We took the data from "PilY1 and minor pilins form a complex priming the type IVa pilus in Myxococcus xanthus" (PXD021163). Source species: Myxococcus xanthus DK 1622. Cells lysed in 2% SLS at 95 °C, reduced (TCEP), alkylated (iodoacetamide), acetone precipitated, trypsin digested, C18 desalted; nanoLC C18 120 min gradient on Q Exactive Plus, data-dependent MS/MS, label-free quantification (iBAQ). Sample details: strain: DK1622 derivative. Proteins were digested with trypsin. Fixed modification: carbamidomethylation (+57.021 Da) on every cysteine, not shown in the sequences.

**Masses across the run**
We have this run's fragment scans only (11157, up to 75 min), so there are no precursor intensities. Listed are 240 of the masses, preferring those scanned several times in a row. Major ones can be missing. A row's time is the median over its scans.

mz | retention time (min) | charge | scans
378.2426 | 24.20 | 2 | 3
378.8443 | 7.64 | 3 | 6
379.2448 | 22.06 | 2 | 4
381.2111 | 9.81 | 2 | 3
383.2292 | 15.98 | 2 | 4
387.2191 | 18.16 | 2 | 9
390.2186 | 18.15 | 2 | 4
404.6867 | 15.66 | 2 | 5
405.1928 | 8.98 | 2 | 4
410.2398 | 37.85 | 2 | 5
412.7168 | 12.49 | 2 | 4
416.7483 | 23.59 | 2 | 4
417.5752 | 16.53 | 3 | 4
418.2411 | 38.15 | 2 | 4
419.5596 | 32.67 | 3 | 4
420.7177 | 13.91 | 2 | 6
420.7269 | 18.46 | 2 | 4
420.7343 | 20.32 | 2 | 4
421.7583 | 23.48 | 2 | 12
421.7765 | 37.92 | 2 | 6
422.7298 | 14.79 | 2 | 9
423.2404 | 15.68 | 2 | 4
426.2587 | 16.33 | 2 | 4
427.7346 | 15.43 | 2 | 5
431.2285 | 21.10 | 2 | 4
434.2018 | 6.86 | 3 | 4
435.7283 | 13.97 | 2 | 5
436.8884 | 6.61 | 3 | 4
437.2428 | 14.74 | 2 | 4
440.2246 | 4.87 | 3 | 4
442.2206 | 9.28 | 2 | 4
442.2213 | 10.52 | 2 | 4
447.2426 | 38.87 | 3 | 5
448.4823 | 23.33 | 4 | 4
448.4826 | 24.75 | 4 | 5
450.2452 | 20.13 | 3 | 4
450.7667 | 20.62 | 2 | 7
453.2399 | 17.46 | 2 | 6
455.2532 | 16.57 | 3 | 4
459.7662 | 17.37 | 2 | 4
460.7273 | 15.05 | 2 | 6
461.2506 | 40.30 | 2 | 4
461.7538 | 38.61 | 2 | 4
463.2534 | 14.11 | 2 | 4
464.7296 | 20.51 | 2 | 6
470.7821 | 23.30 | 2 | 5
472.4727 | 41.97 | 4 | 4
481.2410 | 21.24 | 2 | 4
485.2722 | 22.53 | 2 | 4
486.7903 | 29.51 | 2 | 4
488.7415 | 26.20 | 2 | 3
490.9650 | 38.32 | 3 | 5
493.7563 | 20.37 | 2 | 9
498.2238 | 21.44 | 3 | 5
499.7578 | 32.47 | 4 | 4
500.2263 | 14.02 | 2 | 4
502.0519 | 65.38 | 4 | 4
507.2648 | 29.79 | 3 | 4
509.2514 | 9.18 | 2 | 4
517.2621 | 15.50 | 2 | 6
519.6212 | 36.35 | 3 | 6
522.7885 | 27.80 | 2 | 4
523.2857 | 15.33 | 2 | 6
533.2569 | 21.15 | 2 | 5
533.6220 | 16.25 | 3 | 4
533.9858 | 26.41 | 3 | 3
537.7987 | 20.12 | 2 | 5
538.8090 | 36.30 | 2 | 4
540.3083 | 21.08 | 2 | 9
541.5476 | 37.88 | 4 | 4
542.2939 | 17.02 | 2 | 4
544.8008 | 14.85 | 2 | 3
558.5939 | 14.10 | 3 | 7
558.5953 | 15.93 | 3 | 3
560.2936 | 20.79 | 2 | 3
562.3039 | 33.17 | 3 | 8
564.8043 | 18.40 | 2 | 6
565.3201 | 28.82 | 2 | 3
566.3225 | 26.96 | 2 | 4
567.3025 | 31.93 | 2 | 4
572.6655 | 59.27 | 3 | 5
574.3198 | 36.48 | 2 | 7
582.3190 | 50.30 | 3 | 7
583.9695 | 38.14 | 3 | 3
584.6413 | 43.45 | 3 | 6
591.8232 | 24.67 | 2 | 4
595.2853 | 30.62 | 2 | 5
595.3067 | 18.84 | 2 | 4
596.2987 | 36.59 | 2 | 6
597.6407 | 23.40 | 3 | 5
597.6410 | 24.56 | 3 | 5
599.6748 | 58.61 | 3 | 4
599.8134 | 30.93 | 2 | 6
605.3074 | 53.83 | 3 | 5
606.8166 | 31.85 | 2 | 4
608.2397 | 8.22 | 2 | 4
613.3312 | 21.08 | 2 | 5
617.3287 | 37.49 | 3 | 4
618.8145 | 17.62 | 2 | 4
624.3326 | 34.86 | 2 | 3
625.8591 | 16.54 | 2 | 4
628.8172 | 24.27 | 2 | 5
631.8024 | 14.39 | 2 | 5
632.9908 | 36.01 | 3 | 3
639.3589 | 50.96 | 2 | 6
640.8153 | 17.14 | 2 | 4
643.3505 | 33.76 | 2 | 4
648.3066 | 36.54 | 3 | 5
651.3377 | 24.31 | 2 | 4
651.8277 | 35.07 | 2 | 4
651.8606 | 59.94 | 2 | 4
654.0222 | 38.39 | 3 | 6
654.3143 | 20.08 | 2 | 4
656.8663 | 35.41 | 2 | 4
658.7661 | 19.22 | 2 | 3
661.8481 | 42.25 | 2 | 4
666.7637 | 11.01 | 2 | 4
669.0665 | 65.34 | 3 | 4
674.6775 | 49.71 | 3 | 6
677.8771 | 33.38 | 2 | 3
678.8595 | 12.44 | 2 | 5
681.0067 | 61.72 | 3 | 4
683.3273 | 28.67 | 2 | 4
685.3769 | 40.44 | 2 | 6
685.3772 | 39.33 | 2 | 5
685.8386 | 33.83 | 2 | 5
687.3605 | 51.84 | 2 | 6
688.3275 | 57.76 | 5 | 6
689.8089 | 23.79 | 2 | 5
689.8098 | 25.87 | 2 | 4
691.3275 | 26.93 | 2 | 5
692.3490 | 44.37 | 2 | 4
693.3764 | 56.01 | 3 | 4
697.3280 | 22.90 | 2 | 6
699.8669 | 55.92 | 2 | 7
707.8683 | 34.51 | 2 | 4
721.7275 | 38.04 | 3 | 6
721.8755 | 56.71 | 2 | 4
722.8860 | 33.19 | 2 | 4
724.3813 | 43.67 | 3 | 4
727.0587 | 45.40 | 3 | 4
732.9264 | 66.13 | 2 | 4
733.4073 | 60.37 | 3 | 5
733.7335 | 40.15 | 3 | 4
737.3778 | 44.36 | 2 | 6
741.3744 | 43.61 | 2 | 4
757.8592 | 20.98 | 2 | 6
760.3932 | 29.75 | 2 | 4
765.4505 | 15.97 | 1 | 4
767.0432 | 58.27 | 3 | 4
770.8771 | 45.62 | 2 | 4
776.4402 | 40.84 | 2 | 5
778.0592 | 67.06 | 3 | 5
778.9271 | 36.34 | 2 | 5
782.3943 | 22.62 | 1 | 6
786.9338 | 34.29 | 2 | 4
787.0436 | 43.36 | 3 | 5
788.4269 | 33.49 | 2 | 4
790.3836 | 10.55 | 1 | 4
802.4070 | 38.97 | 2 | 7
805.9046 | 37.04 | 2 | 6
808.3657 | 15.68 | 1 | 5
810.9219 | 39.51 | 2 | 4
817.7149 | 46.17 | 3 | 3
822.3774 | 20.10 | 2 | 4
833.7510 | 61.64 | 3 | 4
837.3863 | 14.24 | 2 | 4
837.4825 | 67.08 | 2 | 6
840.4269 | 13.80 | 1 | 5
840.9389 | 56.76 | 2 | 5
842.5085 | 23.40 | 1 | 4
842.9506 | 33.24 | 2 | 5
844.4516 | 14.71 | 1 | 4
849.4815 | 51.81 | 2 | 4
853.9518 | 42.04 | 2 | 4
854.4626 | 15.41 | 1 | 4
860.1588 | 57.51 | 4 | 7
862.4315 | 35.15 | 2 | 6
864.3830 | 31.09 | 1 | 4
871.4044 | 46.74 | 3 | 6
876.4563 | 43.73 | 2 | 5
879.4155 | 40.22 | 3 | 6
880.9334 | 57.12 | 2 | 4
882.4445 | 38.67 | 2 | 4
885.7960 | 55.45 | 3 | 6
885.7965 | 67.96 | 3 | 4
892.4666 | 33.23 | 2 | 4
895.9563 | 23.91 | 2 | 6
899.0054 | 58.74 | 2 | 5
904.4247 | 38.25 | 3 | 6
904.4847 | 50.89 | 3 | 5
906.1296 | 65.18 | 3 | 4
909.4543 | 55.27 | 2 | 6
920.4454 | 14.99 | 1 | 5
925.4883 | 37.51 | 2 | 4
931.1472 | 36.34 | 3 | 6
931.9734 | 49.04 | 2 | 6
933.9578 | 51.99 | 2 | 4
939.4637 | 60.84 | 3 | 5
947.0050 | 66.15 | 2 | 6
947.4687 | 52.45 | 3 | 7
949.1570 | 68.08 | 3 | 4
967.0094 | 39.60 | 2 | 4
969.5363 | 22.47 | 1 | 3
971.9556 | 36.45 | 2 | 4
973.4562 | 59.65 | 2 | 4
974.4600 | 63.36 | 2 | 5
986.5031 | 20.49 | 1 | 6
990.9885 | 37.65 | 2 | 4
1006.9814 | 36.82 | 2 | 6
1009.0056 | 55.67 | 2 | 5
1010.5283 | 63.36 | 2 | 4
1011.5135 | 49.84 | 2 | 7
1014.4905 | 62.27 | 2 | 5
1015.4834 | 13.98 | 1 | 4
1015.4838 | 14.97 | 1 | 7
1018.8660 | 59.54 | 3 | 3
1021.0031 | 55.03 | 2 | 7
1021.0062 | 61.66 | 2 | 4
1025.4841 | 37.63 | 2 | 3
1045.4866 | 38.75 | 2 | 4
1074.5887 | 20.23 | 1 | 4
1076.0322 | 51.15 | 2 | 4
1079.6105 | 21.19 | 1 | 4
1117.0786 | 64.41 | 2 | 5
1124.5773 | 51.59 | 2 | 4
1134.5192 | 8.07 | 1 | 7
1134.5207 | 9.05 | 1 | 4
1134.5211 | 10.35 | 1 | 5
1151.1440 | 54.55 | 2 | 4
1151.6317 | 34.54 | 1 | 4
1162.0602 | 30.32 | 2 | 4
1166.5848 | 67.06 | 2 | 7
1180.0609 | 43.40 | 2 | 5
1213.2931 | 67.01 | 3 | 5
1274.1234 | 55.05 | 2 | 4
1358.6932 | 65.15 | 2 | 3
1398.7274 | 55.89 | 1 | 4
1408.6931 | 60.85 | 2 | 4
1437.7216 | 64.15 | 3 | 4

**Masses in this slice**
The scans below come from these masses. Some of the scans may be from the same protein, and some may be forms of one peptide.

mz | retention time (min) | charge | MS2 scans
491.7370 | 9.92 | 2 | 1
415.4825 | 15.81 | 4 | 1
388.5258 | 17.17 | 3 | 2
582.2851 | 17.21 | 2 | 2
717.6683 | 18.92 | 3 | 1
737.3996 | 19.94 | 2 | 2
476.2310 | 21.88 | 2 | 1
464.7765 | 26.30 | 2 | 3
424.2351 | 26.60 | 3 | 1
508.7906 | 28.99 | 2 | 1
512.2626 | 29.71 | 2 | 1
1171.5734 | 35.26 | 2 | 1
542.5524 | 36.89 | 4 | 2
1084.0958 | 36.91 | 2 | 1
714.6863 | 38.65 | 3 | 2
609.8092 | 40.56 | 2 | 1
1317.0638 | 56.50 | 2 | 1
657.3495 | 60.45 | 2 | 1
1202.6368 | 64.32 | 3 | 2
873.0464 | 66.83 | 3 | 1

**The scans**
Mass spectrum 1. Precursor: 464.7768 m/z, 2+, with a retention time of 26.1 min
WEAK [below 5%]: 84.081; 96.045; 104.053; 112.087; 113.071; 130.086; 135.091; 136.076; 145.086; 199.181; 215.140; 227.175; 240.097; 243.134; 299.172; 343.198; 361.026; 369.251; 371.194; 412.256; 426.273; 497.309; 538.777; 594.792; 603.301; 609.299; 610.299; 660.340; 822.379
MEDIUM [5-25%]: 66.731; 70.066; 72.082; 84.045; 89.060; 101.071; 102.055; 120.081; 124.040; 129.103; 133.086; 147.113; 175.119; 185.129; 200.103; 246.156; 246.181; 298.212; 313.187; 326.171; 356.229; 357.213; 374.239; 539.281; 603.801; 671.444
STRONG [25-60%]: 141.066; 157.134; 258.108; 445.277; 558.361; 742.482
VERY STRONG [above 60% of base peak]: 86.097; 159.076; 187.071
Interpreted peaks:
m/z 187.071: b2
m/z 86.097: L/I immonium
m/z 159.076: a2
m/z 157.134: int AL-CO
m/z 258.108: b3
m/z 558.361: y5
m/z 445.277: y4
m/z 742.482: y7
m/z 185.129: int AL
m/z 671.444: y6
m/z 313.187: int LAQ
m/z 102.055: E immonium
m/z 246.181: y2
m/z 72.082: V immonium
m/z 147.113: y1
m/z 200.103: int AQ
m/z 84.045: E-H2O immonium
m/z 129.103: y1-H2O
m/z 101.071: Q immonium
m/z 298.212: int ALL
m/z 374.239: y3
m/z 357.213: y3-NH3
m/z 356.229: y3-H2O
m/z 84.081: K-NH3 immonium
m/z 343.198: a4
m/z 299.172: int AQV
m/z 130.086: y1-NH3
m/z 371.194: b4
m/z 412.256: int LAQV
m/z 227.175: int LL
m/z 369.251: int ALLA
m/z 199.181: int LL-CO
m/z 240.097: b3-H2O
m/z 426.273: int LLAQ
Peptide call: GEALLAQVK
Probability correct: 99%
Competing matches: none

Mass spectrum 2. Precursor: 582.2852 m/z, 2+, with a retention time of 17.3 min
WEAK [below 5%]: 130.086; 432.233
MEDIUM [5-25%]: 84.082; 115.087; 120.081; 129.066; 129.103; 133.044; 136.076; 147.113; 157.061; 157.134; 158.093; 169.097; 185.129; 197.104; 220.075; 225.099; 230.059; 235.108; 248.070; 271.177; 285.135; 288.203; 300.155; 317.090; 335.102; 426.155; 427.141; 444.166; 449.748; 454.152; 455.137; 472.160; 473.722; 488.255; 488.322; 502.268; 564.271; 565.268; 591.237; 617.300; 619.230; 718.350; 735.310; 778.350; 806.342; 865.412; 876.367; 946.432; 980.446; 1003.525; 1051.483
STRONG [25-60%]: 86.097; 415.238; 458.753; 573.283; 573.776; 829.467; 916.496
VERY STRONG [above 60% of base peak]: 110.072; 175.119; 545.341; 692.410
Interpreted peaks:
m/z 692.410: y6
m/z 545.341: y5
m/z 110.072: H immonium
m/z 175.119: y1
m/z 86.097: L/I immonium
m/z 415.238: y7++
m/z 916.496: y8
m/z 573.776: precursor-NH3++
m/z 829.467: y7
m/z 458.753: y8++
m/z 573.283: precursor-H2O++
m/z 444.166: a4
m/z 220.075: a2
m/z 225.099: int SH
m/z 472.160: b4
m/z 133.044: a1
m/z 502.268: y9++
m/z 248.070: b2
m/z 317.090: b3-H2O
m/z 120.081: F immonium
m/z 197.104: int SH-CO
m/z 591.237: a5
m/z 335.102: b3
m/z 271.177: y2-NH3
m/z 230.059: b2-H2O
m/z 454.152: b4-H2O
m/z 488.322: y4
m/z 449.748: y8-H2O++
m/z 158.093: y1-NH3
m/z 619.230: b5
m/z 288.203: y2
m/z 1003.525: y9
m/z 876.367: b8
m/z 285.135: int HF
Peptide call: CSSHFGTVLR
Probability correct: 99%
Competing matches: none

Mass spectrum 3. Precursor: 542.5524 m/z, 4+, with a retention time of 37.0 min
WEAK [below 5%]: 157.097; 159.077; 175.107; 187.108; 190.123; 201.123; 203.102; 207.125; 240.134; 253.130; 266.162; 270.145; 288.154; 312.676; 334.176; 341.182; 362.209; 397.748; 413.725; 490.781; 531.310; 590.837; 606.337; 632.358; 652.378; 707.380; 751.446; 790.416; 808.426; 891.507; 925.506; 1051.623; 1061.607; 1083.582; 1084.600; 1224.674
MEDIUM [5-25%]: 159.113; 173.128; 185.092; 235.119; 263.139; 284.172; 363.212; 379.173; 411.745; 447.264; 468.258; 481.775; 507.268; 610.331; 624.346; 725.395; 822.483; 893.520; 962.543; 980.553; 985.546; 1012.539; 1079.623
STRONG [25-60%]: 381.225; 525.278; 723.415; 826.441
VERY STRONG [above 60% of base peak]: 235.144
Interpreted peaks:
m/z 235.144: a2
m/z 525.278: y5
m/z 826.441: y8
m/z 381.225: y3
m/z 725.395: y7
m/z 263.139: b2
m/z 624.346: y6
m/z 235.119: int PH
m/z 507.268: y5-H2O
m/z 284.172: y2
m/z 1012.539: y10
m/z 173.128: int VT-CO
m/z 185.092: int SP
m/z 363.212: y3-H2O
m/z 468.258: y4
m/z 159.113: int SV-CO
m/z 985.546: b9
m/z 379.173: int GSPH
m/z 1224.674: b12-H2O
m/z 1083.582: y11
m/z 201.123: int VT
m/z 925.506: y9
m/z 175.107: int TT-CO
m/z 808.426: y8-H2O
m/z 334.176: b3
m/z 413.725: y8++
m/z 207.125: int PH-CO
m/z 270.145: int SVT-H2O
m/z 203.102: int TT
m/z 312.676: y6++
m/z 606.337: y6-H2O
m/z 707.380: y7-H2O
m/z 266.162: y2-H2O
m/z 288.154: int SVT
m/z 341.182: int VGSP
m/z 157.097: int VG
m/z 159.077: int AS
m/z 187.108: int SV
Peptide call: YVAAVRPDLVASVTTVGSPHK
Probability correct: 99%
Competing matches: none

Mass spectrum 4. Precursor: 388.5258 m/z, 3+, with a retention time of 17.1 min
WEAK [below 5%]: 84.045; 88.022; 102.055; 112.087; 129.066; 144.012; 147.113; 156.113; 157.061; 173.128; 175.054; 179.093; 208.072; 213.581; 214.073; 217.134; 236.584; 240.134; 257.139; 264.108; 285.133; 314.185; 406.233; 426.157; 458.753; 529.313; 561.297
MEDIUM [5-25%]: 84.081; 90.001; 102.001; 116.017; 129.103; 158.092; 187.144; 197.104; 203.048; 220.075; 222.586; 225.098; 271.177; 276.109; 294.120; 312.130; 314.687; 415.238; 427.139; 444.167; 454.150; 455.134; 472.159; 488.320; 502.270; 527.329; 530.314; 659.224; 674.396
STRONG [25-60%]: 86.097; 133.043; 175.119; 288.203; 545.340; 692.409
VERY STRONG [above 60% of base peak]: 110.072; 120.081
Same neutral mass as scan 2, in a different charge state and at about the same time. Recurring here: scan 2's y1, y2, y4, y5, y6, y7++, y8++ and y9++.
Interpreted peaks:
m/z 120.081: F immonium
m/z 110.072: H immonium
m/z 545.340: y5
m/z 692.409: y6
m/z 288.203: y2
m/z 175.119: y1
m/z 133.043: a1
m/z 86.097: L/I immonium
m/z 415.238: y7++
m/z 225.098: int SH
m/z 488.320: y4
m/z 271.177: y2-NH3
m/z 312.130: int SSH
m/z 197.104: int SH-CO
m/z 158.092: y1-NH3
m/z 527.329: y5-H2O
m/z 502.270: y9++
m/z 472.159: b4
m/z 444.167: a4
m/z 220.075: a2
m/z 454.150: b4-H2O
m/z 294.120: int SSH-H2O
m/z 674.396: y6-H2O
m/z 458.753: y8++
m/z 285.133: int HF
m/z 257.139: int HF-CO
m/z 406.233: y7-H2O++
m/z 236.584: b4++
m/z 112.087: R-NH3 immonium
Peptide call: CSSHFGTVLR
Probability correct: 99%
Competing matches: none

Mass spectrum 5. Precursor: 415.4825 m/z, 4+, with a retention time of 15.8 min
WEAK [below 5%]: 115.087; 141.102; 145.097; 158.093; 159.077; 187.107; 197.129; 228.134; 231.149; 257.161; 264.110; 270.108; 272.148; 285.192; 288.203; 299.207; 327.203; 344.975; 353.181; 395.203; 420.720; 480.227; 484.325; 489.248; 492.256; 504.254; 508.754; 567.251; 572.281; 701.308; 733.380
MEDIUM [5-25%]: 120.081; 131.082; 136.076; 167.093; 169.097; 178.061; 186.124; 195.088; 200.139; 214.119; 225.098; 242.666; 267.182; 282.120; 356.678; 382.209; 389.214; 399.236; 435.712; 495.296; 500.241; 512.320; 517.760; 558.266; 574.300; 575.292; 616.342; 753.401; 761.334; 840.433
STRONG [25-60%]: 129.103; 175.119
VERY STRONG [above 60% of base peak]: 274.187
Interpreted peaks:
m/z 274.187: y2
m/z 175.119: y1
m/z 195.088: int GH
m/z 840.433: y8
m/z 512.320: b5
m/z 517.760: y10++
m/z 616.342: y6
m/z 186.124: b2
m/z 753.401: y7
m/z 214.119: int VN
m/z 282.120: int GHS
m/z 389.214: y3
m/z 225.098: int HS
m/z 167.093: int GH-CO
m/z 382.209: b4-NH3
m/z 574.300: y11++
m/z 495.296: b5-NH3
m/z 169.097: b2-NH3
m/z 399.236: b4
m/z 267.182: b3-H2O
m/z 200.139: int NL-CO
m/z 158.093: y1-NH3
m/z 489.248: y9++
m/z 484.325: a5
m/z 257.161: y2-NH3
m/z 327.203: int VNL
m/z 420.720: y8++
m/z 508.754: y10-H2O++
m/z 264.110: int GHS-H2O
m/z 285.192: b3
m/z 395.203: int IGHS
m/z 228.134: int NL
Peptide call: GKVNLIGHSHGGLDVR
Probability correct: 99%
Competing matches: none

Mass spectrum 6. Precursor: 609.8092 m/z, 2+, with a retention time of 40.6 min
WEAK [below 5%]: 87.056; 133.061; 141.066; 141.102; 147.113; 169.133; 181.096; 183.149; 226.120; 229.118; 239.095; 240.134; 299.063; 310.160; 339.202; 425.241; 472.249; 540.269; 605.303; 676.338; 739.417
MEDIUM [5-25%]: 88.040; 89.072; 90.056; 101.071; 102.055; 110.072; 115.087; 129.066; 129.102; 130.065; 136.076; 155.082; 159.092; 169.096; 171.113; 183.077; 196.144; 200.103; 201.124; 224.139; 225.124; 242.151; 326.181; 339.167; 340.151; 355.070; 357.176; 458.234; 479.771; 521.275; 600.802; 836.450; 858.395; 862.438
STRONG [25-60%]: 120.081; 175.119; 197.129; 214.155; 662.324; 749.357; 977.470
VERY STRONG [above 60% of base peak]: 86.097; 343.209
Interpreted peaks:
m/z 86.097: L/I immonium
m/z 343.209: y3
m/z 120.081: F immonium
m/z 749.357: y7
m/z 662.324: y6
m/z 175.119: y1
m/z 977.470: y9
m/z 214.155: a2
m/z 600.802: precursor-H2O++
m/z 339.167: b3-H2O
m/z 101.071: a1
m/z 201.124: int LS
m/z 858.395: b8-H2O
m/z 862.438: y8
m/z 340.151: b3-NH3
m/z 225.124: b2-NH3
m/z 357.176: b3
m/z 224.139: b2-H2O
m/z 326.181: y3-NH3
m/z 169.096: int PA
m/z 242.151: b2
m/z 458.234: y4
m/z 88.040: D immonium
m/z 605.303: y5
m/z 141.102: int PA-CO
m/z 540.269: b5-NH3
m/z 229.118: int LD
Peptide call: QLDLSGFDPAR
Probability correct: 99%
Competing matches: none

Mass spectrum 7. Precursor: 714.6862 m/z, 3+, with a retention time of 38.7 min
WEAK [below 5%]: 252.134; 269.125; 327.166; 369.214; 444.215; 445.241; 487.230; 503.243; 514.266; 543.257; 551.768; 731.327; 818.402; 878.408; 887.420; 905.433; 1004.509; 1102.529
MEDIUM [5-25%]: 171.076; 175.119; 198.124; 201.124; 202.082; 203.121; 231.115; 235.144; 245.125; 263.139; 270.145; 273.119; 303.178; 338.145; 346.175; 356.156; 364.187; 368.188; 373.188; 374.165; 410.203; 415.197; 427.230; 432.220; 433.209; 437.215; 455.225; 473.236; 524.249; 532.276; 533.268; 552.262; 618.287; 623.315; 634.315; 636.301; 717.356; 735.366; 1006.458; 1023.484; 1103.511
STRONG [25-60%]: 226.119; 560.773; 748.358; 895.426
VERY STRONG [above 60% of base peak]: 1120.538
Interpreted peaks:
m/z 1120.538: y9
m/z 560.773: y9++
m/z 895.426: y7
m/z 226.119: int PQ
m/z 748.358: y6
m/z 455.225: b6-H2O
m/z 303.178: y2
m/z 634.315: y5
m/z 356.156: b5-H2O
m/z 552.262: y9-NH3++
m/z 202.082: b3
m/z 618.287: b7-H2O
m/z 1023.484: y8
m/z 533.268: y4
m/z 636.301: b7
m/z 175.119: y1
m/z 263.139: int VY
m/z 735.366: b8
m/z 1103.511: y9-NH3
m/z 1006.458: y8-NH3
m/z 198.124: int PQ-CO
m/z 473.236: b6
m/z 235.144: int VY-CO
m/z 717.356: b8-H2O
m/z 273.119: b4
m/z 201.124: int TV
m/z 373.188: int PQF
m/z 245.125: a4
m/z 364.187: int TVY
m/z 432.220: y3
m/z 415.197: y3-NH3
m/z 374.165: b5
m/z 346.175: a5
m/z 1102.529: y9-H2O
m/z 818.402: b9-H2O
m/z 731.327: y6-NH3
m/z 487.230: int PQFN
m/z 878.408: y7-NH3
m/z 445.241: a6
m/z 503.243: y8-H2O++
m/z 551.768: y9-H2O++
m/z 1004.509: b11-H2O
m/z 905.433: b10-H2O
Peptide call: SGGATVYVTSVPQFNTTEQR
Probability correct: 99%
Competing matches: none

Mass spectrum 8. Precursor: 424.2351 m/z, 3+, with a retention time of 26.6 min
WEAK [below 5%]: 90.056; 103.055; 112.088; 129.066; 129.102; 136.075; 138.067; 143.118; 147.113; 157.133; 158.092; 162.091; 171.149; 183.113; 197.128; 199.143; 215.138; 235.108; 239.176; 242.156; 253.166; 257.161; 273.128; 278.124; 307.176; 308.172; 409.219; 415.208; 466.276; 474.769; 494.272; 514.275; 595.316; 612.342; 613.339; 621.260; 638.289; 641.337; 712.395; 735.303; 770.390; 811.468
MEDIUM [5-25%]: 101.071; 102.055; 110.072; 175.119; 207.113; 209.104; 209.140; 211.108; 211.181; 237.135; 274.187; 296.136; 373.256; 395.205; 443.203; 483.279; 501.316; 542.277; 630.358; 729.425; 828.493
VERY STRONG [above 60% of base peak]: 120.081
Interpreted peaks:
m/z 120.081: F immonium
m/z 110.072: H immonium
m/z 175.119: y1
m/z 729.425: y6
m/z 296.136: int SAH
m/z 828.493: y7
m/z 274.187: y2
m/z 630.358: y5
m/z 373.256: y3
m/z 501.316: y4
m/z 209.104: int AH
m/z 483.279: y8++
m/z 395.205: int SAHV
m/z 443.203: b4
m/z 102.055: E immonium
m/z 237.135: int HV
m/z 542.277: b5
m/z 207.113: a2
m/z 101.071: Q immonium
m/z 209.140: int HV-CO
m/z 415.208: a4
m/z 278.124: int SAH-H2O
m/z 641.337: b6
m/z 712.395: y6-NH3
m/z 514.275: a5
m/z 158.092: y1-NH3
m/z 308.172: int AHV
m/z 811.468: y7-NH3
m/z 612.342: y5-H2O
m/z 257.161: y2-NH3
m/z 199.143: int VV
m/z 770.390: b7
m/z 112.088: R-NH3 immonium
m/z 235.108: b2
m/z 474.769: y8-NH3++
m/z 171.149: int VV-CO
Peptide call: FSAHVVEQVVR
Probability correct: 99%
Competing matches: none

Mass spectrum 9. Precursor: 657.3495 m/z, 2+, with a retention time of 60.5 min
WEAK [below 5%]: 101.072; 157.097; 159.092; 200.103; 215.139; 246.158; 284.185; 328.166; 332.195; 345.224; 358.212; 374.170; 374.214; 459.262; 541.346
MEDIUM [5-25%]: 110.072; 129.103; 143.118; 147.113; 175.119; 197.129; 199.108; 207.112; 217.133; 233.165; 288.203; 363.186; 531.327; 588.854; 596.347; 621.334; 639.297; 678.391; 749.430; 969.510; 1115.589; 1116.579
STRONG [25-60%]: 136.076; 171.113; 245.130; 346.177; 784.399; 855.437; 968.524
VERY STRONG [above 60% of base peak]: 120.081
Interpreted peaks:
m/z 120.081: F immonium
m/z 855.437: y7
m/z 171.113: a2
m/z 346.177: b3
m/z 968.524: y8
m/z 784.399: y6
m/z 136.076: Y immonium
m/z 245.130: int PF
m/z 1115.589: y9
m/z 175.119: y1
m/z 199.108: b2
m/z 217.133: int PF-CO
m/z 288.203: y2
m/z 621.334: y5
m/z 459.262: b4
m/z 332.195: int FLA
m/z 328.166: b3-H2O
m/z 358.212: int PFL
Peptide call: TPFLAYFGELR
Probability correct: 99%
Competing matches: none

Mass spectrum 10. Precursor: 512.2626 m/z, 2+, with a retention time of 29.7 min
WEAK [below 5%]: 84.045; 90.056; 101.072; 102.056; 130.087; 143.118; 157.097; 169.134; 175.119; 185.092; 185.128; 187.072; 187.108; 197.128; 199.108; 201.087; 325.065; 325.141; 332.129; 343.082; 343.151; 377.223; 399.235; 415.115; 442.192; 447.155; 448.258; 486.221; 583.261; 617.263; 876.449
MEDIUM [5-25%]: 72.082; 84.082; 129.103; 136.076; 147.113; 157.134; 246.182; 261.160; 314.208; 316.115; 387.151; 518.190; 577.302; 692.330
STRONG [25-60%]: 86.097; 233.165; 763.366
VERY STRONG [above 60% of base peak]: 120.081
Interpreted peaks:
m/z 120.081: F immonium
m/z 86.097: L/I immonium
m/z 233.165: a2
m/z 763.366: y7
m/z 129.103: y1-H2O
m/z 261.160: b2
m/z 84.082: K-NH3 immonium
m/z 246.182: y2
m/z 387.151: int ADEA
m/z 147.113: y1
m/z 157.134: int LA-CO
m/z 316.115: int ADE
m/z 692.330: y6
m/z 72.082: V immonium
m/z 577.302: y5
m/z 876.449: y8
m/z 130.087: y1-NH3
m/z 448.258: y4
m/z 377.223: y3
m/z 84.045: E-H2O immonium
m/z 102.056: E immonium
m/z 185.128: int LA
m/z 187.072: int AD
m/z 201.087: int EA
m/z 447.155: int DEAM
m/z 332.129: int EAM
Peptide call: FLADEAMVK
Probability correct: 99%
Competing matches: none

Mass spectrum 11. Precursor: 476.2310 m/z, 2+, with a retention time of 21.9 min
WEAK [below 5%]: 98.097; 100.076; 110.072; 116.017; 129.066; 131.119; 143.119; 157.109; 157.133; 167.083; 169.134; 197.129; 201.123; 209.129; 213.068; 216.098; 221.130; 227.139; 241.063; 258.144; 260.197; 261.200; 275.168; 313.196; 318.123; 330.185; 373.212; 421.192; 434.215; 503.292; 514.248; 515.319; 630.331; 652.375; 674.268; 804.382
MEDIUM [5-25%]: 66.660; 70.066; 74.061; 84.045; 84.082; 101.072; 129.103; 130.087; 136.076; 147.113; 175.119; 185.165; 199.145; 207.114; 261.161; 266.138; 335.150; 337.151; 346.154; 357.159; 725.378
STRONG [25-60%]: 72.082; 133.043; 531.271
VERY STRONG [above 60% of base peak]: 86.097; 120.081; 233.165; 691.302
Interpreted peaks:
m/z 86.097: L/I immonium
m/z 120.081: F immonium
m/z 233.165: a2
m/z 691.302: y5
m/z 531.271: y4
m/z 133.043: C(cam) immonium
m/z 72.082: V immonium
m/z 70.066: P immonium
m/z 175.119: y1
m/z 261.161: b2
m/z 346.154: y5++
m/z 266.138: y4++
m/z 335.150: y2
m/z 357.159: int CPV
m/z 434.215: y3
m/z 804.382: y6
m/z 514.248: y4-NH3
m/z 318.123: y2-NH3
m/z 197.129: int PV
m/z 169.134: int PV-CO
m/z 421.192: b3
m/z 674.268: y5-NH3
m/z 157.109: y1-H2O
Peptide call: FICPVCR
Probability correct: 99%
Competing matches: none

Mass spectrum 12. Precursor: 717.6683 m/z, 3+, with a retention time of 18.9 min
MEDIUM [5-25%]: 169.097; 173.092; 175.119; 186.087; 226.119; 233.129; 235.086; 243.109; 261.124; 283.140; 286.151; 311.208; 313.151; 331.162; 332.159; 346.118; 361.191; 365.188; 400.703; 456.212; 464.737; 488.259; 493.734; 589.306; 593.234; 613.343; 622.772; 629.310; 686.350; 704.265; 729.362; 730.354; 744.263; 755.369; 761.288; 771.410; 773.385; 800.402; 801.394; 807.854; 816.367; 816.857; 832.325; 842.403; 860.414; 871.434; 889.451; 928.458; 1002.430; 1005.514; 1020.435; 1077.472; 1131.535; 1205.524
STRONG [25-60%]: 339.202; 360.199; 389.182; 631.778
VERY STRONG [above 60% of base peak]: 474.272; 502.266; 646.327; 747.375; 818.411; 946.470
Interpreted peaks:
m/z 646.327: y6
m/z 502.266: b5
m/z 818.411: y8
m/z 747.375: y7
m/z 946.470: y10
m/z 474.272: a5
m/z 339.202: int PAGI
m/z 389.182: b4
m/z 360.199: y3
m/z 889.451: y9
m/z 589.306: y5
m/z 226.119: int PAG
m/z 800.402: y8-H2O
m/z 186.087: int GQ
m/z 175.119: y1
m/z 928.458: y10-H2O
m/z 488.259: y4
m/z 261.124: b2
m/z 842.403: b9-H2O
m/z 332.159: b3
m/z 816.857: y17-NH3++
m/z 860.414: b9
m/z 816.367: y17-H2O++
m/z 233.129: a2
m/z 729.362: y7-H2O
m/z 365.188: y7-H2O++
m/z 346.118: int CGQ
m/z 400.703: y8-H2O++
m/z 1077.472: b11
m/z 686.350: b7
m/z 773.385: b8
m/z 169.097: int PA
m/z 331.162: int ATGT
m/z 464.737: y10-H2O++
m/z 243.109: int GQG
m/z 755.369: b8-H2O
m/z 730.354: y7-NH3
m/z 1002.430: b10-H2O
m/z 173.092: int AT
m/z 871.434: y9-H2O
m/z 286.151: y2-NH3
m/z 1205.524: b12
Peptide call: YPAGIPSSSCGQGAATGTQGQR
Probability correct: 95%
Competing matches: none

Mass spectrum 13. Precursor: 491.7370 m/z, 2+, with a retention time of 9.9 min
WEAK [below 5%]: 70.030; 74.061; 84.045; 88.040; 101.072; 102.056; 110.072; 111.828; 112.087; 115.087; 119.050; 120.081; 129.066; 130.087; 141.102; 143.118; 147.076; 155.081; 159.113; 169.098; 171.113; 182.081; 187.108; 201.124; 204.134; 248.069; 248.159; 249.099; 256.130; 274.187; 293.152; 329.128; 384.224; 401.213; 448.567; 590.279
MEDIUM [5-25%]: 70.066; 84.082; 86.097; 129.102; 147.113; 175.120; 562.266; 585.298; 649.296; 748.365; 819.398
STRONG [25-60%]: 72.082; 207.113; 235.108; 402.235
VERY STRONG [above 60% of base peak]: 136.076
Interpreted peaks:
m/z 136.076: Y immonium
m/z 207.113: a2
m/z 402.235: y4
m/z 235.108: b2
m/z 72.082: V immonium
m/z 748.365: y7
m/z 649.296: y6
m/z 70.066: P immonium
m/z 819.398: y8
m/z 129.102: y1-H2O
m/z 84.082: K-NH3 immonium
m/z 562.266: y5
m/z 147.113: y1
m/z 130.087: y1-NH3
m/z 74.061: T immonium
m/z 384.224: y4-H2O
m/z 143.118: int AV-CO
m/z 256.130: int PGT
m/z 169.098: int VS-H2O
m/z 248.159: y2
m/z 155.081: int PG
m/z 248.069: int SC
m/z 187.108: int VS
m/z 159.113: int VS-CO
m/z 171.113: int AV
Peptide call: YAVSCPGTK
Probability correct: 99%
Competing matches: none

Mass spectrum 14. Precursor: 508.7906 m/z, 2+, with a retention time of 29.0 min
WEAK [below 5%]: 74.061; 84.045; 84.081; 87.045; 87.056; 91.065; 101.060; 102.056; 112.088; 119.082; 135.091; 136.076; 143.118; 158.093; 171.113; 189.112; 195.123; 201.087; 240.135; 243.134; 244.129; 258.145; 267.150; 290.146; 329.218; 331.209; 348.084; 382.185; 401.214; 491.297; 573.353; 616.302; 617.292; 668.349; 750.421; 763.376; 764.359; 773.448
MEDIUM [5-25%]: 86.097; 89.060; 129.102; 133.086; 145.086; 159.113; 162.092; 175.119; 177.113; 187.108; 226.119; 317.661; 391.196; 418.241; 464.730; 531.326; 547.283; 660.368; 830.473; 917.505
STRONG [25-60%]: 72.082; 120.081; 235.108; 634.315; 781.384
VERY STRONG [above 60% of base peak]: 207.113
Interpreted peaks:
m/z 72.082: V immonium
m/z 175.119: y1
m/z 86.097: L/I immonium
m/z 418.241: y4
m/z 660.368: y6
m/z 917.505: y9
m/z 830.473: y8
m/z 531.326: y5
m/z 159.113: a2
m/z 226.119: b3-H2O
m/z 187.108: b2
m/z 244.129: b3
m/z 102.056: E immonium
m/z 331.209: y3
m/z 112.088: R-NH3 immonium
m/z 240.135: int SGL-H2O
m/z 773.448: y7
m/z 401.214: y4-NH3
m/z 84.045: E-H2O immonium
m/z 258.145: int SGL
m/z 158.093: y1-NH3
Peptide call: VSGLELSGVR
Probability correct: 99%
Competing matches: none

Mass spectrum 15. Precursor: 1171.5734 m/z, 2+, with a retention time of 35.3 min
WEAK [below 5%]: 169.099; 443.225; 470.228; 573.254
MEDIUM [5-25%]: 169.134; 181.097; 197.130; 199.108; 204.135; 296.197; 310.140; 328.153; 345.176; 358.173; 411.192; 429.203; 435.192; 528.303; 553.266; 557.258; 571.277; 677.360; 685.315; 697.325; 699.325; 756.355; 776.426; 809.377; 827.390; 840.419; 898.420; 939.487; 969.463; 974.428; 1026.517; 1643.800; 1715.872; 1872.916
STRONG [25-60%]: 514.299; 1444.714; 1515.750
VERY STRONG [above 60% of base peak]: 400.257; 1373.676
Interpreted peaks:
m/z 1373.676: y12
m/z 400.257: y4
m/z 1444.714: y13
m/z 514.299: y5
m/z 1515.750: y14
m/z 677.360: y6
m/z 310.140: int PTE-H2O
m/z 827.390: b9
m/z 809.377: b9-H2O
m/z 328.153: int PTE
m/z 204.135: y2
m/z 1643.800: y15
m/z 199.108: int PT
m/z 939.487: y8
m/z 1026.517: y9
m/z 898.420: b10
m/z 776.426: y7
m/z 1872.916: y18
m/z 969.463: b11
m/z 557.258: int PTETGA
m/z 553.266: b6-H2O
m/z 571.277: b6
m/z 197.130: int PV
m/z 169.134: int PV-CO
m/z 358.173: int TGAQ
m/z 697.325: int PSYSYV
m/z 181.097: int PT-H2O
m/z 699.325: b8
m/z 470.228: b5
m/z 169.099: int AP
Peptide call: AAPTETGAQAAPSYSYVYNPVGK
Probability correct: 99%
Competing matches: none

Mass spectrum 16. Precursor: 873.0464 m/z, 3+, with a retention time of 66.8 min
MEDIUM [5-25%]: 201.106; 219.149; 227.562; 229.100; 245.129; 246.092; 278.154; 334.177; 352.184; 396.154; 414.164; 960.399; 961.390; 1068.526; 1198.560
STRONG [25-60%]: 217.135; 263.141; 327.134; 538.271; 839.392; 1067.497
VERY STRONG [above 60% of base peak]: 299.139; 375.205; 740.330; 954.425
Interpreted peaks:
m/z 375.205: y3
m/z 954.425: y8
m/z 299.139: a2
m/z 740.330: y6
m/z 1067.497: y9
m/z 538.271: y4
m/z 839.392: y7
m/z 327.134: b2
m/z 217.135: int PF-CO
m/z 229.100: int PM
m/z 278.154: y2
m/z 1198.560: y10
m/z 245.129: int PF
m/z 396.154: b3-H2O
m/z 414.164: b3
m/z 201.106: int PM-CO
m/z 246.092: int NM
Peptide call: YYSWSGTDPFTNMLDVSDYPMK
Probability correct: 90%
Competing matches: none

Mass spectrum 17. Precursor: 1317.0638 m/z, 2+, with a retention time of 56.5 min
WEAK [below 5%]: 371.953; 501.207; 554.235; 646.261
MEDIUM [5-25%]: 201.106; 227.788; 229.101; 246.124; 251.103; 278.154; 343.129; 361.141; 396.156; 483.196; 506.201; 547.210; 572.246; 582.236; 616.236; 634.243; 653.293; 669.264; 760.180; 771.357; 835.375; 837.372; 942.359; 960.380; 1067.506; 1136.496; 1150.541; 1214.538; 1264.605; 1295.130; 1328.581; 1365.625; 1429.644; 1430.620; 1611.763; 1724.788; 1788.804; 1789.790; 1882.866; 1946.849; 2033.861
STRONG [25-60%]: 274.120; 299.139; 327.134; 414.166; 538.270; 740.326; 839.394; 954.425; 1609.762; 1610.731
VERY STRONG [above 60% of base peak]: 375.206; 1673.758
Against scan 16, the neutral mass is about 16.00 Da heavier. Recurring here: scan 16's b3, y2, y3, y4, y6, y7, y8 and y9. Shifted by that mass: scan 16's y10 to 1214.538.
Interpreted peaks:
m/z 375.206: y3
m/z 1673.758: y14
m/z 538.270: y4
m/z 1609.762: y14-CH4SO
m/z 740.326: y6
m/z 299.139: a2
m/z 327.134: b2
m/z 414.166: b3
m/z 954.425: y8
m/z 274.120: int SW
m/z 839.394: y7
m/z 396.156: b3-H2O
m/z 1328.581: y11
m/z 1429.644: y12
m/z 201.106: int PM-CO
m/z 1946.849: y17
m/z 1067.506: y9
m/z 246.124: int SW-CO
m/z 837.372: y14++
m/z 229.101: int PM
m/z 942.359: b8-H2O
m/z 1150.541: y10-CH4SO
m/z 582.236: b4-H2O
m/z 1214.538: y10
m/z 2033.861: y18
m/z 1724.788: y15-CH4SO
m/z 278.154: y2
m/z 251.103: int YS
m/z 653.293: y5
m/z 1788.804: y15
m/z 669.264: b5-H2O
m/z 960.380: b8
Peptide call: YYSWSGTDPFTNM(+15.99)LDVSDYPMK
Probability correct: 99%
Competing matches: none

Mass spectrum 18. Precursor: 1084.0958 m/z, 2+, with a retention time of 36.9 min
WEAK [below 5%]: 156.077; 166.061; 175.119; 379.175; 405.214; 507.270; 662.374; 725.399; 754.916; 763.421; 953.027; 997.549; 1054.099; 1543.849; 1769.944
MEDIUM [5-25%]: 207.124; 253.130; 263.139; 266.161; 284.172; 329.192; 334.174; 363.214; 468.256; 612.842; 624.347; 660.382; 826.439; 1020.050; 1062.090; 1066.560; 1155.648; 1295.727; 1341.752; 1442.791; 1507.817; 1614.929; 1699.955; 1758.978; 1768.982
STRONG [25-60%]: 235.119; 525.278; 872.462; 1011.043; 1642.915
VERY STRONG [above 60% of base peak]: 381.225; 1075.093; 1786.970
Same neutral mass as scan 3, at another charge and at about the same time. The peaks in common include that scan's b3, y2, y3, y4, y5, y6, y7 and y8.
Interpreted peaks:
m/z 381.225: y3
m/z 1075.093: precursor-H2O++
m/z 1786.970: b18
m/z 235.119: int PH
m/z 525.278: y5
m/z 872.462: b8
m/z 1642.915: b16
m/z 1011.043: b20++
m/z 284.172: y2
m/z 1295.727: y13
m/z 1758.978: a18
m/z 363.214: y3-H2O
m/z 660.382: b6
m/z 1507.817: y15
m/z 468.256: y4
m/z 207.124: int PH-CO
m/z 826.439: y8
m/z 1614.929: a16
m/z 1341.752: b13
m/z 1442.791: b14
m/z 266.161: y2-H2O
m/z 624.347: y6
m/z 263.139: b2
m/z 1155.648: b11
m/z 334.174: b3
m/z 612.842: b12-H2O++
m/z 1066.560: y11-NH3
m/z 725.399: y7
m/z 1769.944: b18-NH3
m/z 662.374: b13-H2O++
m/z 1543.849: b15
m/z 405.214: b4
m/z 379.175: int GSPH
m/z 507.270: y5-H2O
m/z 763.421: b15-H2O++
m/z 953.027: y19++
Peptide call: YVAAVRPDLVASVTTVGSPHK
Probability correct: 99%
Competing matches: none

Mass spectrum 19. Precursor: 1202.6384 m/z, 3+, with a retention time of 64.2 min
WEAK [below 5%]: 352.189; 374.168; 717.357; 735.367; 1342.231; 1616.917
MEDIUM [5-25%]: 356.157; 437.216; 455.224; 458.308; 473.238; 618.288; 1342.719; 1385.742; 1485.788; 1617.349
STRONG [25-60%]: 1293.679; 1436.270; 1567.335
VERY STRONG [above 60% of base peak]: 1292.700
Against scan 7, the neutral mass is about 1463.86 Da heavier. Recurring here: scan 7's b5, b6 and b8. Moved by the same mass, divided by the ion's charge: that scan's y9++ to 1292.700 (y23++ here).
Interpreted peaks:
m/z 1292.700: y23++
m/z 1436.270: y26++
m/z 1567.335: y28++
m/z 455.224: b6-H2O
m/z 356.157: b5-H2O
m/z 1385.742: y25++
m/z 458.308: y4
m/z 618.288: b7-H2O
m/z 473.238: b6
m/z 1342.231: y24++
m/z 735.367: b8
m/z 374.168: b5
m/z 717.357: b8-H2O
Peptide call: SGGATVYVTSVPQFNTTEQRGEALLAQVKDIVAR
Probability correct: 60%
Competing matches: none

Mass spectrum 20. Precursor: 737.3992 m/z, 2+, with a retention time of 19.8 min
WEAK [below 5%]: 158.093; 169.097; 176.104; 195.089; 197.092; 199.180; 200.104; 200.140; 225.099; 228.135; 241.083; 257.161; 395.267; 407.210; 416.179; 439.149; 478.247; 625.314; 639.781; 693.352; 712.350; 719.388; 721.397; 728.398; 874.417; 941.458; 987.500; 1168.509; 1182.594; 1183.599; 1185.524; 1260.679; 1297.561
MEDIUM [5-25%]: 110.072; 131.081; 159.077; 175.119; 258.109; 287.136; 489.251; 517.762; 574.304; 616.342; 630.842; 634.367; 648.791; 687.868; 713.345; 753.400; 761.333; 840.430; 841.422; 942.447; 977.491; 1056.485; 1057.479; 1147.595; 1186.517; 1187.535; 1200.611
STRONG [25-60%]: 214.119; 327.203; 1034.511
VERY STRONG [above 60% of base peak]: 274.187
Against scan 5, this peptide measures about 185.12 Da lighter. Recurring here: scan 5's y1, y2, y6, y7, y8, y9++, y10++ and y11++. Shifted by that mass: that scan's b4 to 214.119 (b2 here), b5 to 327.203 (b3 here).
Interpreted peaks:
m/z 274.187: y2
m/z 214.119: b2
m/z 1034.511: y10
m/z 327.203: b3
m/z 840.430: y8
m/z 1200.611: b12
m/z 175.119: y1
m/z 753.400: y7
m/z 517.762: y10++
m/z 977.491: y9
m/z 616.342: y6
m/z 1147.595: y11
m/z 634.367: b6
m/z 687.868: y13++
m/z 630.842: y12++
m/z 574.304: y11++
m/z 110.072: H immonium
m/z 489.251: y9++
m/z 728.398: precursor-H2O++
m/z 1260.679: y12
m/z 721.397: b7
m/z 225.099: int HS
m/z 257.161: y2-NH3
m/z 1183.599: b12-H2O M+1
m/z 1182.594: b12-H2O
m/z 197.092: b2-NH3
m/z 200.140: int NL-CO
m/z 228.135: int NL
m/z 195.089: int GH
m/z 158.093: y1-NH3
Peptide call: VNLIGHSHGGLDVR
Probability correct: 99%
Competing matches: none

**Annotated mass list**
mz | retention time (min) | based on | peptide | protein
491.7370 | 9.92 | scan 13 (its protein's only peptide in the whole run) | YAVSCPGTK | Lipoprotein (Q1DAI1) (rests on one peptide)
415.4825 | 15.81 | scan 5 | GKVNLIGHSHGGLDVR | Lactonizing lipase (Q1D108)
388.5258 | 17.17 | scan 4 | CSSHFGTVLR | Lactonizing lipase (Q1D108)
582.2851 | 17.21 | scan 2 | CSSHFGTVLR | Lactonizing lipase (Q1D108)
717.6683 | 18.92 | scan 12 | YPAGIPSSSCGQGAATGTQGQR | Lactonizing lipase (Q1D108)
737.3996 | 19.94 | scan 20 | VNLIGHSHGGLDVR | Lactonizing lipase (Q1D108)
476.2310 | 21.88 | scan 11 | FICPVCR | Uncharacterized protein (Q1DAK7)
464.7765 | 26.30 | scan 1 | GEALLAQVK | Lactonizing lipase (Q1D108)
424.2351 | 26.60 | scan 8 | FSAHVVEQVVR | DUF4340 domain-containing protein (Q1DF57)
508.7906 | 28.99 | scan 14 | VSGLELSGVR | DUF4340 domain-containing protein (Q1DF57)
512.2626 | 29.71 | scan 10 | FLADEAMVK | DUF4340 domain-containing protein (Q1DF57)
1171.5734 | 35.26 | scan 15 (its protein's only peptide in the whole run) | AAPTETGAQAAPSYSYVYNPVGK | Lipoprotein (Q1D0B3) (rests on one peptide)
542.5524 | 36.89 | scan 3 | YVAAVRPDLVASVTTVGSPHK | Lactonizing lipase (Q1D108)
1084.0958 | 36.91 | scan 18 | YVAAVRPDLVASVTTVGSPHK | Lactonizing lipase (Q1D108)
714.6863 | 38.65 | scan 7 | SGGATVYVTSVPQFNTTEQR | Lactonizing lipase (Q1D108)
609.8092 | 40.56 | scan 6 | QLDLSGFDPAR | DUF4340 domain-containing protein (Q1DF57)
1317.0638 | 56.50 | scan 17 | YYSWSGTDPFTNM(+15.99)LDVSDYPMK | Lactonizing lipase (Q1D108)
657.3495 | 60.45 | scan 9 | TPFLAYFGELR | Uncharacterized protein (Q1DAK7)
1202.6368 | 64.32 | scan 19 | SGGATVYVTSVPQFNTTEQRGEALLAQVKDIVAR (uncertain) | Lactonizing lipase (Q1D108), if the peptide is right
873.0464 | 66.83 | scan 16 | YYSWSGTDPFTNMLDVSDYPMK | Lactonizing lipase (Q1D108)

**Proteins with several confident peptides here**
- Scans 1, 2, 3, 4, 5, 7, 12, 16, 17, 18 and 20: 8 peptides of Lactonizing lipase (MXAN_5522, Q1D108). These scans cover residues 73-101, 110-146, 210-253 and 270-279 of its 319 residues. Scan 19 may belong here too.
- Scans 6, 8, 10 and 14: 4 peptides of DUF4340 domain-containing protein (MXAN_0446, Q1DF57). These scans cover residues 38-58, 81-89 and 227-237 of its 465 residues.
- Scans 9 and 11: 2 peptides of Uncharacterized protein (MXAN_2087, Q1DAK7). These scans cover residues 189-206 of its 358 residues.